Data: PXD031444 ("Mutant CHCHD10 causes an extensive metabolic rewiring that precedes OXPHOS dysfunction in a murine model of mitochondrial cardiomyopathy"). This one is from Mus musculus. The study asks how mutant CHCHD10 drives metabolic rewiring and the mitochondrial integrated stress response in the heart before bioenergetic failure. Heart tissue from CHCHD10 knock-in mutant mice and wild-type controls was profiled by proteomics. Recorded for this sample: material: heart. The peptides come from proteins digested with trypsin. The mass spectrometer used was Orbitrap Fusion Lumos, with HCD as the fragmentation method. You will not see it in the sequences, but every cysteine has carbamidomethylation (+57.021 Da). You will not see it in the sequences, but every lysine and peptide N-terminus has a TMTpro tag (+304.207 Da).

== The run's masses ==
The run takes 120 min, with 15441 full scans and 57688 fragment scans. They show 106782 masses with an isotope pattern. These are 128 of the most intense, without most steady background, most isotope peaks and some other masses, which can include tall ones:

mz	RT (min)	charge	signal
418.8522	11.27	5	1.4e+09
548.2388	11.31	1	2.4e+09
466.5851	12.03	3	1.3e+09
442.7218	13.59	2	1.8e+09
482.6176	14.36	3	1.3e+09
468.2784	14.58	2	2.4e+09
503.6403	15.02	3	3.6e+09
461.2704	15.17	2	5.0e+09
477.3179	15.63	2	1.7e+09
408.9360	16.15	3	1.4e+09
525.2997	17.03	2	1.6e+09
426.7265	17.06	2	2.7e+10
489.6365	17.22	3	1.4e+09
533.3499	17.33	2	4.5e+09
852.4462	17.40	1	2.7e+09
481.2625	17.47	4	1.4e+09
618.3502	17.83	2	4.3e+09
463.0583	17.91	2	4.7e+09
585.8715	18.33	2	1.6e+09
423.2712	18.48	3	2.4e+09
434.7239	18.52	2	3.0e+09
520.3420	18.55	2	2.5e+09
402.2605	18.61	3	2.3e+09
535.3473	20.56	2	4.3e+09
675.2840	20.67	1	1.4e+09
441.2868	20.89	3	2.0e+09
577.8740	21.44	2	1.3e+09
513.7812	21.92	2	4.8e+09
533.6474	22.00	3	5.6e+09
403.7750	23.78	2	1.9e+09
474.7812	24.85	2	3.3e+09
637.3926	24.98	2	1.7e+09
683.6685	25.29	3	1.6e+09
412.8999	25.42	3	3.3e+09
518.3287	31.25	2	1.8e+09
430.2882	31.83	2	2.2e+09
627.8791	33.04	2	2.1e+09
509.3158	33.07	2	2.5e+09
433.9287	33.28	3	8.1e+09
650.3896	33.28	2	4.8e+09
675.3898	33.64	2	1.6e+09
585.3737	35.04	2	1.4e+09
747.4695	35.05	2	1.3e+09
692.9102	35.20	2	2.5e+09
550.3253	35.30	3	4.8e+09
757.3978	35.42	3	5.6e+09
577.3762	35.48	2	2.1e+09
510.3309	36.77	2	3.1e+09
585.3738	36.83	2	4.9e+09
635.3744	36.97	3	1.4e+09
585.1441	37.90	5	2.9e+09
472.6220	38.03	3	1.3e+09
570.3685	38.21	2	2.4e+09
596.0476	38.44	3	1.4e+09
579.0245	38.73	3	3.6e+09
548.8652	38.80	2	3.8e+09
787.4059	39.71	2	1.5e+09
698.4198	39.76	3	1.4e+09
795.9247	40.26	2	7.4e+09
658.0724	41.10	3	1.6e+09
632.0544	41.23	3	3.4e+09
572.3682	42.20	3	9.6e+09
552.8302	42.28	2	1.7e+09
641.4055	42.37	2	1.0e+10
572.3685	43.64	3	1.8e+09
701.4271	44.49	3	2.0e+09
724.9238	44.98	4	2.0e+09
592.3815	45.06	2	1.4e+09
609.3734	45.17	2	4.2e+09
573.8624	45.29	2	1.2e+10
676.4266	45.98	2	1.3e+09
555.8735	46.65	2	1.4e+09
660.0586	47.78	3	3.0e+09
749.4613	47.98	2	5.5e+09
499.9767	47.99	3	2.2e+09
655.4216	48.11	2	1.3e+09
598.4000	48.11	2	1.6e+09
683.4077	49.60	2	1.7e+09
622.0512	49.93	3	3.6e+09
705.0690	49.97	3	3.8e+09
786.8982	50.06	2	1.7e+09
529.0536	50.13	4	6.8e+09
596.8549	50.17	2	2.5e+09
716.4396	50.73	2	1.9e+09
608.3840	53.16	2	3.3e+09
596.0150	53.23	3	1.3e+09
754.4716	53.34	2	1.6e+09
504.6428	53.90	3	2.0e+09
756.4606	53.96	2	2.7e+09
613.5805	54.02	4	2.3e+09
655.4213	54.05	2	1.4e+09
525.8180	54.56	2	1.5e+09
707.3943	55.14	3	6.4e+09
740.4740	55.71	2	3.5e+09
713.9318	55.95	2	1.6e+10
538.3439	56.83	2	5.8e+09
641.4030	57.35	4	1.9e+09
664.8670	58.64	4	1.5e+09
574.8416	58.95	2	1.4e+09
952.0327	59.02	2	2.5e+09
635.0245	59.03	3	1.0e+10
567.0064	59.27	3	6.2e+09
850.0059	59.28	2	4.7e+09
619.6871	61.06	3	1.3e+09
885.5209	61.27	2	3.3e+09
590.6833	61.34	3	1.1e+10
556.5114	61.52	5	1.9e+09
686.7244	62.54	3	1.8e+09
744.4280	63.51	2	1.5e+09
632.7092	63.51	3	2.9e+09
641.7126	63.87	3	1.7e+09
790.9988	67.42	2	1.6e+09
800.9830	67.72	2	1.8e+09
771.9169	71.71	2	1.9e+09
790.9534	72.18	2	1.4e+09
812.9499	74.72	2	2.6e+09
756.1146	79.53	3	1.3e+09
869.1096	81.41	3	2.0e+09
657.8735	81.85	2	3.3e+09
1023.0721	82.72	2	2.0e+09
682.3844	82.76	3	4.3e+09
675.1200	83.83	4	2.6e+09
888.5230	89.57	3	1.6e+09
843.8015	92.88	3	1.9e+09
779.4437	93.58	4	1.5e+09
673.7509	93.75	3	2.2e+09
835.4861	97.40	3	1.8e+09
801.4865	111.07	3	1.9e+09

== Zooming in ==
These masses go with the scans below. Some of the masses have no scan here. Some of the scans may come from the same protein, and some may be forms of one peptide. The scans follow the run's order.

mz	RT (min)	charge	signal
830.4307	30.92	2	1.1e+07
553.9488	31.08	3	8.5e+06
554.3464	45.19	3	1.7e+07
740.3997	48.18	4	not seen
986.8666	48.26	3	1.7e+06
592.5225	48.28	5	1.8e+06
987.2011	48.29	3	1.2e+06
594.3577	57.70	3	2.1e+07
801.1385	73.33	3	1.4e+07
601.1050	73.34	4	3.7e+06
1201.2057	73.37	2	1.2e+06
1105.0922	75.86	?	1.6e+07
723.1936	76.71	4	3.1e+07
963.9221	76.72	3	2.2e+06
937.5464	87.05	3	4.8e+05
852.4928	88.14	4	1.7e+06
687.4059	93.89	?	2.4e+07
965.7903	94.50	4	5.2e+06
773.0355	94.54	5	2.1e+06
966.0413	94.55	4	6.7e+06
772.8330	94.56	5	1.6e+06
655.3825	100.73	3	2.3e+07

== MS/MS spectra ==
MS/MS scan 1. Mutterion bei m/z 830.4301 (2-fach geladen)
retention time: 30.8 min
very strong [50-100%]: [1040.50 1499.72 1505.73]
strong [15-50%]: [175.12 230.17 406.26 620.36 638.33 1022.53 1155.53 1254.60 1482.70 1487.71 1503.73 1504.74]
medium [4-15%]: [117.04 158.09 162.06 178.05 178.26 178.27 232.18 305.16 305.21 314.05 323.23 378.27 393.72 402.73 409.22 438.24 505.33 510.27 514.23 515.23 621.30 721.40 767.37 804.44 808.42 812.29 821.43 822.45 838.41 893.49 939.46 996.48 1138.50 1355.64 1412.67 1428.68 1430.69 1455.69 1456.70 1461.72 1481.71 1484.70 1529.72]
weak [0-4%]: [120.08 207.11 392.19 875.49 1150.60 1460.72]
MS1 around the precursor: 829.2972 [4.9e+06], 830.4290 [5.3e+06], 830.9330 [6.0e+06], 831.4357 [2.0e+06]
Leading candidate: TVDTTAEQTSFR - 0.99
Fragment ions: y1 +R (175.12) | y3 +SF (409.22) | y4 +T (510.27) | y5 +Q (638.33) | y6 +E (767.37) | y7 +A (838.41) | y8 +T (939.46) | y9 +T (1040.50) | y10 +D (1155.53) | y11 +V (1254.60) | b1 +T (406.26) | b2 +V (505.33) | b3 +D (620.36) | b4 +T (721.40) | b5 +T (822.45) | b6 +A (893.49) | b7 +E (1022.53) | b8 +Q (1150.60) | y1-NH3 (158.09) | y2-NH3 (305.16) | y3-NH3 (392.19) | y5-NH3 (621.30) | y10-NH3 (1138.50) | b5-H2O (804.44) | b6-H2O (875.49) | a1 (378.27) | precursor-H2O++ (821.43) | immonium F (120.08) | cleaved tag (305.21)

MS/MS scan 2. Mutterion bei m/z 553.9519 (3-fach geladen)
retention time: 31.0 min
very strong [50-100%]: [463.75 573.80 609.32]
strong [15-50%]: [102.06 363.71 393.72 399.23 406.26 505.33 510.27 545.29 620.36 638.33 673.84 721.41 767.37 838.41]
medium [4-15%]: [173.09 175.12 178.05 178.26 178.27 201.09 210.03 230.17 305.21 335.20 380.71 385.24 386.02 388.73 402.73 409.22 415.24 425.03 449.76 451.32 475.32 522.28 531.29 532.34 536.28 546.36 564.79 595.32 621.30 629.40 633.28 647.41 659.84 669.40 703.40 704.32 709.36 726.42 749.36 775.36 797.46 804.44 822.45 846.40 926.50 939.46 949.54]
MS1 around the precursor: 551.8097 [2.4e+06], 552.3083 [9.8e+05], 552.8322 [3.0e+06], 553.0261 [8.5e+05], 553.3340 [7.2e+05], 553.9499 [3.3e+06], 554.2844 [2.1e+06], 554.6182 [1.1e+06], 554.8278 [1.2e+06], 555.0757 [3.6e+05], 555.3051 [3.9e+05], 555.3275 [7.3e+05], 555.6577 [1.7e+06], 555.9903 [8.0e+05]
Same neutral mass as scan 1, in a different charge state and at about the same time. The peaks in common include scan 1's b5, y1, y3, y4, y5, y6, y7 and y8.
Leading candidate: TVDTTAEQTSFR - 0.90
Fragment ions: y1 +R (175.12) | y3 +SF (409.22) | y4 +T (510.27) | y5 +Q (638.33) | y6 +E (767.37) | y7 +A (838.41) | y8 +T (939.46) | b1 +T (406.26) | b2 +V (505.33) | b3 +D (620.36) | b4 +T (721.41) | b5 +T (822.45) | y5-NH3 (621.30) | y6-H2O (749.36) | b4-H2O (703.40) | b5-H2O (804.44) | immonium E (102.06) | cleaved tag (305.21)

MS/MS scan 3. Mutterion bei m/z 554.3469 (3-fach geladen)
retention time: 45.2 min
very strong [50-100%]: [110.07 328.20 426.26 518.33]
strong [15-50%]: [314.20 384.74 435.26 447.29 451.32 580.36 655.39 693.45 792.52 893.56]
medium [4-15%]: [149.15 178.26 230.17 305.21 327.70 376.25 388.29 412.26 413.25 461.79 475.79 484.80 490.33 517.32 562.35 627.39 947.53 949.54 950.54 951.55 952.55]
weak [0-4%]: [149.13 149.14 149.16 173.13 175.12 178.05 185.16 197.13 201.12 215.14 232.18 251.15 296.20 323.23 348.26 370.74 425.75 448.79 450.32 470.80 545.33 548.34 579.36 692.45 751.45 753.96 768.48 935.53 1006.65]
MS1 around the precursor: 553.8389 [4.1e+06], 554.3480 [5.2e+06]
Leading candidate: AAAHLTVIEK - 0.99
Fragment ions: y1 +K (451.32) | y2 +E (580.36) | y3 +I (693.45) | y4 +V (792.52) | y5 +T (893.56) | y6 +L (1006.65) | b1 +A (376.25) | b2 +A (447.29) | b3 +A (518.33) | b4 +H (655.39) | b4++ (328.20) | b5 +L (768.48) | b5++ (384.74) | b6++ +T (435.26) | b7++ +V (484.80) | y2-H2O (562.35) | b6-H2O++ (426.26) | b7-H2O++ (475.79) | a1 (348.26) | a3 (490.33) | a4 (627.39) | precursor-H2O+++ (548.34) | int TV-CO (173.13) | int LT-H2O (197.13) | int TV (201.12) | int LT (215.14) | int HL (251.15) | immonium H (110.07) | cleaved tag (305.21)

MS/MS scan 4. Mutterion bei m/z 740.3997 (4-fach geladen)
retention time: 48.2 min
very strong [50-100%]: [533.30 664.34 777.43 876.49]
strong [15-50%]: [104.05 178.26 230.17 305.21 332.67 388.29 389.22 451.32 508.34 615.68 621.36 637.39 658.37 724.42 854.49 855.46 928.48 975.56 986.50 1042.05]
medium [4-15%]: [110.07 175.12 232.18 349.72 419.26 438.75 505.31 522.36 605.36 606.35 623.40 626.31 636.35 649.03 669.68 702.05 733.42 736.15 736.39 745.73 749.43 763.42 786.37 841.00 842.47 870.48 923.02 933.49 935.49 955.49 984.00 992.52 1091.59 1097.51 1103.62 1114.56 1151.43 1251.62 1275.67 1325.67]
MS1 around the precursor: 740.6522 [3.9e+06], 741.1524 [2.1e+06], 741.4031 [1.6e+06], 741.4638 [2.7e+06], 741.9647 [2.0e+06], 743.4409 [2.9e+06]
Leading candidate: NNMIVVQGDKHQMMSEGK - 0.99
Fragment ions: y1 +K (451.32) | y2 +G (508.34) | y3 +E (637.39) | y4 +S (724.42) | y5 +M (855.46) | y6 +M (986.50) | y7 +Q (1114.56) | y8 +H (1251.62) | y8++ (626.31) | y9++ +K (842.47) | y11++ +GD (928.48) | y12++ +Q (992.52) | y13++ +V (1042.05) | y14++ +V (1091.59) | b1 +N (419.26) | b2 +N (533.30) | b3 +M (664.34) | b4 +I (777.43) | b5 +V (876.49) | b6 +V (975.56) | b7 +Q (1103.62) | b9 +GD (1275.67) | b10++ +K (854.49) | b11++ +H (923.02) | b11+++ (615.68) | b12+++ +Q (658.37) | b13+++ +M (702.05) | b14+++ +M (745.73) | y12-NH3++ (984.00) | a2 (505.31) | a3 (636.35) | a4 (749.43) | precursor-NH3++++ (736.15) | int GDK (605.36) | int QGDK (733.42) | immonium M (104.05) | immonium H (110.07) | cleaved tag (305.21) | precursor-NH3++++ isotope (736.39)

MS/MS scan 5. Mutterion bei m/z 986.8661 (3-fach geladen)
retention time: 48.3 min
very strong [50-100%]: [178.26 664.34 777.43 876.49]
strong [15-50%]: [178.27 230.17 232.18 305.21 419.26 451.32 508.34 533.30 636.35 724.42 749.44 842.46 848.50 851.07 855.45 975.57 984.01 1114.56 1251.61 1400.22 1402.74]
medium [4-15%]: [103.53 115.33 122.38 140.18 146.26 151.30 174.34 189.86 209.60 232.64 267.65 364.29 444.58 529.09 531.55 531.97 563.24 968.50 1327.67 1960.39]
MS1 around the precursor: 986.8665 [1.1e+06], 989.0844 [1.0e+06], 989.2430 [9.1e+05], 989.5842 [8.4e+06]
Same neutral mass as scan 4, at another charge and at about the same time. Shared peaks include scan 4's b6, y1, y2, y4, y5, y7, y8 and y9++.
Leading candidate: NNMIVVQGDKHQMMSEGK - 0.99
Fragment ions: y1 +K (451.32) | y2 +G (508.34) | y4 +SE (724.42) | y5 +M (855.45) | y7 +QM (1114.56) | y8 +H (1251.61) | y9++ +K (842.46) | b1 +N (419.26) | b2 +N (533.30) | b3 +M (664.34) | b4 +I (777.43) | b5 +V (876.49) | b6 +V (975.57) | y12-NH3++ (984.01) | a3 (636.35) | a4 (749.44) | a5 (848.50) | cleaved tag (305.21)

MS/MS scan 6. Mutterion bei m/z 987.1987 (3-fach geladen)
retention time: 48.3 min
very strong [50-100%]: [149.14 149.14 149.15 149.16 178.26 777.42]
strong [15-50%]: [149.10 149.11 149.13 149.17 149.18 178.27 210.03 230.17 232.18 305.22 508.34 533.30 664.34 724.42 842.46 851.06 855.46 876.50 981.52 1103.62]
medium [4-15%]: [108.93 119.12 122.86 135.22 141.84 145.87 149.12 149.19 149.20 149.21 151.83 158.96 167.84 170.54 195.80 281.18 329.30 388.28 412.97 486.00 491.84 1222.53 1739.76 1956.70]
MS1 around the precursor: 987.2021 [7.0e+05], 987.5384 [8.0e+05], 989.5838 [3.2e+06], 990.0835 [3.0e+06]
Leading candidate: NNMIVVQGDKHQMMSEGK isolated at M+1 - 0.99
Fragment ions: y2 +GK (508.34) | y4 +SE (724.42) | y5 +M (855.46) | y9++ (842.46) | b2 +NN (533.30) | b3 +M (664.34) | b4 +I (777.42) | b5 +V (876.50) | b7 +VQ (1103.62) | cleaved tag (305.22)

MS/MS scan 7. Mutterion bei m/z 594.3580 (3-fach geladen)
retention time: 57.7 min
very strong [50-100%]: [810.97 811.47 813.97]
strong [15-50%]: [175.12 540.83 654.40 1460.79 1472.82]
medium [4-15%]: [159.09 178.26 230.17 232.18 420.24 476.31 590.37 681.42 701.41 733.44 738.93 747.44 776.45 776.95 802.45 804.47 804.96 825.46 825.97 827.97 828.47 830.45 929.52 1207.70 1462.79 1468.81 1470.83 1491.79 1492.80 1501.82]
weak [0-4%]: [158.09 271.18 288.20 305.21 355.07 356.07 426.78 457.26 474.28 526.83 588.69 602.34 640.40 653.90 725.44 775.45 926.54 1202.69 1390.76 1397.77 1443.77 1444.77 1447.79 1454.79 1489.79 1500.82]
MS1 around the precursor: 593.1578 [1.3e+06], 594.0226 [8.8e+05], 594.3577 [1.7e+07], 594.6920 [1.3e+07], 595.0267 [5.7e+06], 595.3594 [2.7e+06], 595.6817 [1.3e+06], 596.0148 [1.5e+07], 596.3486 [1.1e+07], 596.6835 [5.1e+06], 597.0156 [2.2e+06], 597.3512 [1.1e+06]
Leading candidate: DKVEVQWLR - 0.99
Fragment ions: y1 +R (175.12) | y2 +L (288.20) | y3 +W (474.28) | y4 +Q (602.34) | y5 +V (701.41) | y6 +E (830.45) | y7 +V (929.52) | y8++ +K (681.42) | b1 +D (420.24) | b2++ +K (426.78) | b3++ +V (476.31) | b4++ +E (540.83) | b5++ +V (590.37) | b6++ +Q (654.40) | b7++ +W (747.44) | y1-NH3 (158.09) | y2-NH3 (271.18) | y3-NH3 (457.26) | b7-NH3++ (738.93) | precursor-NH3+++ (588.69) | immonium W (159.09) | cleaved tag (305.21)

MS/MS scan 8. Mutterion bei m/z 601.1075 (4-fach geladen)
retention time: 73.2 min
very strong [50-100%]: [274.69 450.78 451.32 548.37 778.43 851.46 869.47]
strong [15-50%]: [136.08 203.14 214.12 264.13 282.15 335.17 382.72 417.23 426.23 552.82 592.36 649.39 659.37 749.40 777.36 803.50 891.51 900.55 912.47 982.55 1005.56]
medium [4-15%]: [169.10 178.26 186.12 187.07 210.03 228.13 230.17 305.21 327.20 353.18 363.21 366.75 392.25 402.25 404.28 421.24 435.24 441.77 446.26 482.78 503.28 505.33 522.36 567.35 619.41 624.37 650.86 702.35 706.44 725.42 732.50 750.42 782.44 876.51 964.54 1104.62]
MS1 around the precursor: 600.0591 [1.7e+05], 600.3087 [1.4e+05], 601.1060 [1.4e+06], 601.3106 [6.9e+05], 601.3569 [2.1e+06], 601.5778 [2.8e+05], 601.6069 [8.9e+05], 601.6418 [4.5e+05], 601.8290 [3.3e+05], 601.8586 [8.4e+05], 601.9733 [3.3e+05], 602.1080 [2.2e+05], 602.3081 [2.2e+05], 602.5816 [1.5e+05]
Leading candidate: SISGEINVNVIAPPSAPK - 0.99
Fragment ions: y1 +K (451.32) | y2 +P (548.37) | y2++ (274.69) | y3 +A (619.41) | y4 +S (706.44) | y5 +P (803.50) | y5++ (402.25) | y6 +P (900.55) | y6++ (450.78) | b1 +S (392.25) | b2 +I (505.33) | b3 +S (592.36) | b4 +G (649.39) | b5 +E (778.43) | b6 +I (891.51) | b7 +N (1005.56) | b8 +V (1104.62) | y6-H2O++ (441.77) | int AP (169.10) | int NV-CO (186.12) | int GE (187.07) | int NV (214.12) | int IN (228.13) | int PPS-H2O (264.13) | int PPS (282.15) | int INV (327.20) | int APPS (353.18) | cleaved tag (305.21)

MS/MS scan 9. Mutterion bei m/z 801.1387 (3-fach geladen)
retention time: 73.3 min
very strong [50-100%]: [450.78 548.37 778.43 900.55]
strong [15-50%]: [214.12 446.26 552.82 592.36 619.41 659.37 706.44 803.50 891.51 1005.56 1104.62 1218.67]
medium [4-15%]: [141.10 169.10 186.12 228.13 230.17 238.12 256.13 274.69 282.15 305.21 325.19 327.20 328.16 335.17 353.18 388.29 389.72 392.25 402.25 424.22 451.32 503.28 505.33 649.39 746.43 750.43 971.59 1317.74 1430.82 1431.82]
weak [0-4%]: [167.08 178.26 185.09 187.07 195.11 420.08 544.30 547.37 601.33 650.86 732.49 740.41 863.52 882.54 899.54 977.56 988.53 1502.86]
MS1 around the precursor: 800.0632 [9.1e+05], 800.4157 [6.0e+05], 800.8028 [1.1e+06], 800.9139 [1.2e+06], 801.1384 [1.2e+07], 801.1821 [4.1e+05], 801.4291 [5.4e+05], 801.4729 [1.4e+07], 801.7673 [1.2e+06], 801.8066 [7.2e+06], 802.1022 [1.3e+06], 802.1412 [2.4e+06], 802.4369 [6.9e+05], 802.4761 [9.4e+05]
Same neutral mass as scan 8, at another charge and at about the same time. The peaks in common include that scan's y2, y2++, y3, y4, y5, y5++, y6 and y6++.
Leading candidate: SISGEINVNVIAPPSAPK - 0.99
Fragment ions: y1 +K (451.32) | y2 +P (548.37) | y2++ (274.69) | y3 +A (619.41) | y4 +S (706.44) | y5 +P (803.50) | y5++ (402.25) | y6 +P (900.55) | y6++ (450.78) | y7 +A (971.59) | b1 +S (392.25) | b2 +I (505.33) | b3 +S (592.36) | b4 +G (649.39) | b5 +E (778.43) | b6 +I (891.51) | b7 +N (1005.56) | b8 +V (1104.62) | b9 +N (1218.67) | b10 +V (1317.74) | b11 +I (1430.82) | y6-H2O (882.54) | b7-NH3 (988.53) | a5 (750.43) | a6 (863.52) | a7 (977.56) | int AP-CO (141.10) | int PS-H2O (167.08) | int AP (169.10) | int PS (185.09) | int NV-CO (186.12) | int GE (187.07) | int PP (195.11) | int NV (214.12) | int IN (228.13) | int PSA-H2O (238.12) | int PSA (256.13) | int PPS (282.15) | int INV (327.20) | int NVN (328.16) | int APPS (353.18) | cleaved tag (305.21) | b11 isotope (1431.82)

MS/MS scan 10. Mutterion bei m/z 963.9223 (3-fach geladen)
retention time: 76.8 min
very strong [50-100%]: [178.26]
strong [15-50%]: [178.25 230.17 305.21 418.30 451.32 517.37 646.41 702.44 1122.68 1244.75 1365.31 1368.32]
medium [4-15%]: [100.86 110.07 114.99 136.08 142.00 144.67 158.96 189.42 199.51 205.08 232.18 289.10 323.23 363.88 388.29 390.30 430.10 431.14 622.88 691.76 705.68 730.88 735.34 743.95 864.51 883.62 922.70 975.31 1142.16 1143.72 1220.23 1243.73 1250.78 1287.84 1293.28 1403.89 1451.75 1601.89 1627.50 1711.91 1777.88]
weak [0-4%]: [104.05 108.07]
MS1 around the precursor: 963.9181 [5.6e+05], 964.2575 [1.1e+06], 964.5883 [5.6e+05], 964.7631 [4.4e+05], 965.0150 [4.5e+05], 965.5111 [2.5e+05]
Leading candidate: IVEPLKDIETMEKK - 0.99
Fragment ions: y1 +K (451.32) | y2 +K (883.62) | y4 +ME (1143.72) | y5 +T (1244.75) | y5++ (622.88) | y7++ +IE (743.95) | y8 +D (1601.89) | y11++ +PLK (1122.68) | b1 +I (418.30) | b2 +V (517.37) | b3 +E (646.41) | b7 (1403.89) | b7++ (702.44) | b13++ (1220.23) | a1 (390.30) | immonium M (104.05) | cleaved tag (305.21)

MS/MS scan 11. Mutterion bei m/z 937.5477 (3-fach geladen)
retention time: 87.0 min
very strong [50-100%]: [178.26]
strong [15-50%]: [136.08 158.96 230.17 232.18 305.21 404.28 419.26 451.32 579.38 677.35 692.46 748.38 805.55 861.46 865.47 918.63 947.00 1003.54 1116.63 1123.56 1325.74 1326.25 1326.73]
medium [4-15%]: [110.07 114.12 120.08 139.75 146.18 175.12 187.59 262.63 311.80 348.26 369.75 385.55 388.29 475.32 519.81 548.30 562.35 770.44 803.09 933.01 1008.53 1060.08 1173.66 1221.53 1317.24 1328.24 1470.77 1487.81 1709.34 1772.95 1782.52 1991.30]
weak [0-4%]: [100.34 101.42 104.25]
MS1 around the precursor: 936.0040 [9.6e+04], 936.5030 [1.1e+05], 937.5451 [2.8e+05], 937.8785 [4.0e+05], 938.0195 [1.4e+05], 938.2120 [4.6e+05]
Leading candidate: NEEAIFDSSKYIILQK - 0.99
Fragment ions: y1 +K (451.32) | y2 +Q (579.38) | y3 +L (692.46) | y4 +I (805.55) | y5 +I (918.63) | b1 +N (419.26) | b2 +E (548.30) | b3 +E (677.35) | b4 +A (748.38) | b5 +I (861.46) | b6 +F (1008.53) | b7 +D (1123.56) | b10++ +SSK (865.47) | b11++ +Y (947.00) | b12++ +I (1003.54) | b13++ +I (1060.08) | b14++ +L (1116.63) | y2-NH3 (562.35) | int SSKY (770.44) | immonium F (120.08) | immonium Y (136.08) | cleaved tag (305.21)

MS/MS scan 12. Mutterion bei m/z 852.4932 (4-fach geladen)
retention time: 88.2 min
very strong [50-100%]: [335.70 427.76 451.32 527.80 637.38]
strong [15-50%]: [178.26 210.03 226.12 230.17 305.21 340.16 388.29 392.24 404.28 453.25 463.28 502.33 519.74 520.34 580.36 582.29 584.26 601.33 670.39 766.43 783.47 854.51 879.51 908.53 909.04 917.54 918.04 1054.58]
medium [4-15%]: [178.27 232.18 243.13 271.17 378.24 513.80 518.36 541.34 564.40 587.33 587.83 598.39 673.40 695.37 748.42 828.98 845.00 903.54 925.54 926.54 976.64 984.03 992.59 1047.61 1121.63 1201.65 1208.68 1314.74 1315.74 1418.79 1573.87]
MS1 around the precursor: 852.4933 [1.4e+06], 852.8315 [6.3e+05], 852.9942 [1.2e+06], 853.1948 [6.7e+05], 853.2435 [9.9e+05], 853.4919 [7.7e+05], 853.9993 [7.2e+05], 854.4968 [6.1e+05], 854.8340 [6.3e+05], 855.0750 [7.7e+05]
Leading candidate: VHELAAEFISKPQNLEILEGEK - 0.99
Fragment ions: y1 +K (451.32) | y2 +E (580.36) | y3 +G (637.38) | y4 +E (766.43) | y5 +L (879.51) | y6 +I (992.59) | y7 +E (1121.63) | y11 (1573.87) | b1 +V (404.28) | b2 +H (541.34) | b2++ (271.17) | b3 +E (670.39) | b3++ (335.70) | b4 +L (783.47) | b4++ (392.24) | b5 +A (854.51) | b5++ (427.76) | b6 +A (925.54) | b6++ (463.28) | b7 +E (1054.58) | b7++ (527.80) | b8 +F (1201.65) | b8++ (601.33) | b9 +I (1314.74) | b11++ +SK (917.54) | y4-H2O (748.42) | b11-H2O++ (908.53) | int PQ (226.12) | int EL (243.13) | int PQN (340.16) | int PQNL (453.25) | int SK-H2O (502.33) | int SK (520.34) | int PQNLE (582.29) | int PQNLEI (695.37) | cleaved tag (305.21) | b11++ isotope (918.04) | b9 isotope (1315.74)

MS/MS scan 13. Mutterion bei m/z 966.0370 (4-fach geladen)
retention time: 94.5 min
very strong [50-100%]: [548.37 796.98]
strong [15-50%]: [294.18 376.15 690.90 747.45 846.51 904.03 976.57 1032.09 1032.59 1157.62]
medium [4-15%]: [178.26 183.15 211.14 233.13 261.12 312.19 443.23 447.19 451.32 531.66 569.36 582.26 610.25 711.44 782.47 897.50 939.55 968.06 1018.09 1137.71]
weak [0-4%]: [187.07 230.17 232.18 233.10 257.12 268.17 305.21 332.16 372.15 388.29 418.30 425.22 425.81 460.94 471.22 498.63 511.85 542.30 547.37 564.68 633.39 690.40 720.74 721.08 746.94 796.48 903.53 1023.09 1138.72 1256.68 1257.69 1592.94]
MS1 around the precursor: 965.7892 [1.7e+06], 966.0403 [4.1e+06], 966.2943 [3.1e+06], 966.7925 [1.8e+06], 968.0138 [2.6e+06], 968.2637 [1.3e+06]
Leading candidate: IKTADQDLVVDAGQPLTMVVPYDAYPK isolated at M+1 - 0.65; or IKTADQDLVVDAGQ(+0.98)PLTMVVPYDAYPK - 0.30
Fragment ions for the leading candidate: y1 +K (451.32) | y2 +P (548.37) | y3 +Y (711.44) | y4 +A (782.47) | y5 +D (897.50) | y7 +PY (1157.62) | y8 +V (1256.68) | b1 +I (418.30) | b2++ +K (425.81) | b4++ +TA (511.85) | b5 +D (1137.71) | b5++ (569.36) | b6++ +Q (633.39) | b7++ +D (690.90) | b8++ +L (747.45) | b9 +V (1592.94) | b9++ (796.98) | b10++ +V (846.51) | b11++ +D (904.03) | b12++ +A (939.55) | b13++ +G (968.06) | b14++ +Q (1032.09) | b14-H2O++ (1023.09) | int PL-CO (183.15) | int AD (187.07) | int PL (211.14) | int TM (233.10) | int PY-CO (233.13) | int AGQ (257.12) | int PY (261.12) | int PLT-H2O (294.18) | int PLT (312.19) | int TMV (332.16) | int DAGQ (372.15) | int PYD (376.15) | int PLTM (443.23) | int PYDA (447.19) | int PLTMV (542.30) | int PYDAY (610.25) | cleaved tag (305.21) | b14++ isotope (1032.59) | y8 isotope (1257.69)

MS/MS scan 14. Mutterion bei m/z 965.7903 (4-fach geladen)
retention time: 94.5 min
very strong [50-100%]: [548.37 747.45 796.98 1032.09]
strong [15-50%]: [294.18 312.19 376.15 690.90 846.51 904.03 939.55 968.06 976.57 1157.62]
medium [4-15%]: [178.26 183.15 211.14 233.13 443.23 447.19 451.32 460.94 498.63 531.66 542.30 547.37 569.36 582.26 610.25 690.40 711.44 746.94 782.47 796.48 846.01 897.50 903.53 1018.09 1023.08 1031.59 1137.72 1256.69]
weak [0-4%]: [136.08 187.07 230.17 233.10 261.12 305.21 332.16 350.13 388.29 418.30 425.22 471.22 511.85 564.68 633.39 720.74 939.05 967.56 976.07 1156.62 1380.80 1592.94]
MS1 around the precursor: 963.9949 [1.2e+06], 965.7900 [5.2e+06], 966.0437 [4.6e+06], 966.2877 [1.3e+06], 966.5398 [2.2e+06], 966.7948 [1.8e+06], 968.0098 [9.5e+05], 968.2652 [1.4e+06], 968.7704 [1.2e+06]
Leading candidate: IKTADQDLVVDAGQPLTMVVPYDAYPK - 0.99
Fragment ions: y1 +K (451.32) | y2 +P (548.37) | y3 +Y (711.44) | y4 +A (782.47) | y5 +D (897.50) | y7 +PY (1157.62) | y8 +V (1256.69) | b1 +I (418.30) | b4++ +KTA (511.85) | b5 +D (1137.72) | b5++ (569.36) | b6++ +Q (633.39) | b7 +D (1380.80) | b7++ (690.90) | b8++ +L (747.45) | b9 +V (1592.94) | b9++ (796.98) | b10++ +V (846.51) | b11++ +D (904.03) | b12++ +A (939.55) | b13++ +G (968.06) | b14++ +Q (1032.09) | b14-H2O++ (1023.08) | int PL-CO (183.15) | int AD (187.07) | int PL (211.14) | int TM (233.10) | int PY-CO (233.13) | int PY (261.12) | int PLT-H2O (294.18) | int PLT (312.19) | int TMV (332.16) | int YDA (350.13) | int PYD (376.15) | int PLTM (443.23) | int PYDA (447.19) | int PLTMV (542.30) | int PYDAY (610.25) | immonium Y (136.08) | cleaved tag (305.21)

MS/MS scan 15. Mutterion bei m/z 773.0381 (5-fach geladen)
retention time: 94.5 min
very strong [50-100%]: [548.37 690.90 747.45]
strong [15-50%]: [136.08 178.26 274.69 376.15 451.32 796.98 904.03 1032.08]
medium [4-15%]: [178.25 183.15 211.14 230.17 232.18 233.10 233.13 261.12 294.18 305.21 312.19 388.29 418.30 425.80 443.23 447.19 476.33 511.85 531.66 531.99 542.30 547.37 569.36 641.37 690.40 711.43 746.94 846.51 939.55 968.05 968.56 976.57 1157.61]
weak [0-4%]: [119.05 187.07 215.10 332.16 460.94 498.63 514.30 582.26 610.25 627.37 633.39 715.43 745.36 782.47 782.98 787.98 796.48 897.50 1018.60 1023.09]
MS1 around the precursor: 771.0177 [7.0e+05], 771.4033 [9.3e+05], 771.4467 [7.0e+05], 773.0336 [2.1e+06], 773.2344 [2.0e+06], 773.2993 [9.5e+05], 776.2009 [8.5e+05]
Leading candidate: IKTADQDLVVDAGQPLTMVVPYDAYPK isolated at M+1 - 0.99
Fragment ions: y1 +K (451.32) | y2 +P (548.37) | y2++ (274.69) | y3 +Y (711.43) | y4 +A (782.47) | y5 +D (897.50) | y7 +PY (1157.61) | b1 +I (418.30) | b2++ +K (425.80) | b3++ +T (476.33) | b4++ +A (511.85) | b5++ +D (569.36) | b6++ +Q (633.39) | b7++ +D (690.90) | b8++ +L (747.45) | b9++ +V (796.98) | b10++ +V (846.51) | b11++ +D (904.03) | b12++ +A (939.55) | b13++ +G (968.05) | b14++ +Q (1032.08) | b9-H2O++ (787.98) | int PL-CO (183.15) | int AD (187.07) | int PL (211.14) | int VD (215.10) | int TM (233.10) | int PY-CO (233.13) | int PY (261.12) | int PLT-H2O (294.18) | int PLT (312.19) | int TMV (332.16) | int PYD (376.15) | int PLTM (443.23) | int PYDA (447.19) | int PLTMV (542.30) | int PYDAY (610.25) | int PLTMVV (641.37) | immonium Y (136.08) | cleaved tag (305.21) | b13++ isotope (968.56)

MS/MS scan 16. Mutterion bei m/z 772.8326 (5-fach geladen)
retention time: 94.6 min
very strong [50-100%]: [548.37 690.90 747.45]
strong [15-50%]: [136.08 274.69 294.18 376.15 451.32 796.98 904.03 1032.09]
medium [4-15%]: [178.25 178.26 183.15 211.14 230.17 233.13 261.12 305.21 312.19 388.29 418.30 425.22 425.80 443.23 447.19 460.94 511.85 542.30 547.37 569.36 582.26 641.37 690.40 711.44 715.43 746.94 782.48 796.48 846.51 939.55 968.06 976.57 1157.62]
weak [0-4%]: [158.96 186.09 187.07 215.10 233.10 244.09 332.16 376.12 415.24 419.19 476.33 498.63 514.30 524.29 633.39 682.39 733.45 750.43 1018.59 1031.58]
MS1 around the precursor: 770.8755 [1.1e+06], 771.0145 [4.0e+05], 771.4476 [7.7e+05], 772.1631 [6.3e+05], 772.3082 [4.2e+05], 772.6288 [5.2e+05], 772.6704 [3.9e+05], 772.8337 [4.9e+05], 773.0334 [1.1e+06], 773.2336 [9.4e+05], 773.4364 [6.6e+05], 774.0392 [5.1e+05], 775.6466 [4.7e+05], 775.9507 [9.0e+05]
Same neutral mass as scan 14, in a different charge state and at about the same time. Recurring here: scan 14's b12++, b13++, b14++, y1, y2, y3, y4 and y7.
Leading candidate: IKTADQDLVVDAGQPLTMVVPYDAYPK - 0.99
Fragment ions: y1 +K (451.32) | y2 +P (548.37) | y2++ (274.69) | y3 +Y (711.44) | y4 +A (782.48) | y7 +PYD (1157.62) | b1 +I (418.30) | b2++ +K (425.80) | b3++ +T (476.33) | b4++ +A (511.85) | b5++ +D (569.36) | b6++ +Q (633.39) | b7++ +D (690.90) | b8++ +L (747.45) | b9++ +V (796.98) | b10++ +V (846.51) | b11++ +D (904.03) | b12++ +A (939.55) | b13++ +G (968.06) | b14++ +Q (1032.09) | b7-NH3++ (682.39) | int PL-CO (183.15) | int GQ (186.09) | int AD (187.07) | int PL (211.14) | int VD (215.10) | int TM (233.10) | int PY-CO (233.13) | int DQ (244.09) | int PY (261.12) | int PLT-H2O (294.18) | int PLT (312.19) | int TMV (332.16) | int PYD (376.15) | int PLTM (443.23) | int PYDA (447.19) | int PLTMV (542.30) | int PLTMVV (641.37) | immonium Y (136.08) | cleaved tag (305.21)

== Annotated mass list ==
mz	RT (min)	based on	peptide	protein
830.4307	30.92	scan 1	TVDTTAEQTSFR	Ttn
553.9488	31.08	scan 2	TVDTTAEQTSFR	Ttn
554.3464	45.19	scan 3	AAAHLTVIEK	Ttn
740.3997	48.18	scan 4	NNMIVVQGDKHQMMSEGK	Ttn
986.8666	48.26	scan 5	NNMIVVQGDKHQMMSEGK	Ttn
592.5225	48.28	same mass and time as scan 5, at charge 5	NNMIVVQGDKHQMMSEGK	Ttn
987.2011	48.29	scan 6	NNMIVVQGDKHQMMSEGK isolated at M+1	Ttn
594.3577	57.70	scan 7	DKVEVQWLR	Ttn
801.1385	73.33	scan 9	SISGEINVNVIAPPSAPK	Ttn
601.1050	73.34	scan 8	SISGEINVNVIAPPSAPK	Ttn
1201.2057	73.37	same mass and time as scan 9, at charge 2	SISGEINVNVIAPPSAPK	Ttn
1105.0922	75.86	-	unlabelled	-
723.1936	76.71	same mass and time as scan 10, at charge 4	IVEPLKDIETMEKK	Ttn
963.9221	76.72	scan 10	IVEPLKDIETMEKK	Ttn
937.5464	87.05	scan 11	NEEAIFDSSKYIILQK	Ttn
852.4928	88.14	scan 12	VHELAAEFISKPQNLEILEGEK	Ttn
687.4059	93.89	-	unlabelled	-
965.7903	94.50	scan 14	IKTADQDLVVDAGQPLTMVVPYDAYPK	Ttn
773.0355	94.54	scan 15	IKTADQDLVVDAGQPLTMVVPYDAYPK isolated at M+1	Ttn
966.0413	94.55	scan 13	IKTADQDLVVDAGQPLTMVVPYDAYPK isolated at M+1 (uncertain)	Ttn
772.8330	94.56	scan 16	IKTADQDLVVDAGQPLTMVVPYDAYPK	Ttn
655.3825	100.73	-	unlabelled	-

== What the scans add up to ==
- Scans 1, 2, 3, 4, 5, 6, 7, 8, 9, 10, 11, 12, 13, 14, 15 and 16: 9 peptides of Titin (Ttn, A2ASS6). These scans cover residues 14336-14357, 14419-14428, 14464-14479, 14525-14538, 14727-14753, 14791-14817, 14833-14844 and 15264-15281 of its 35213 residues.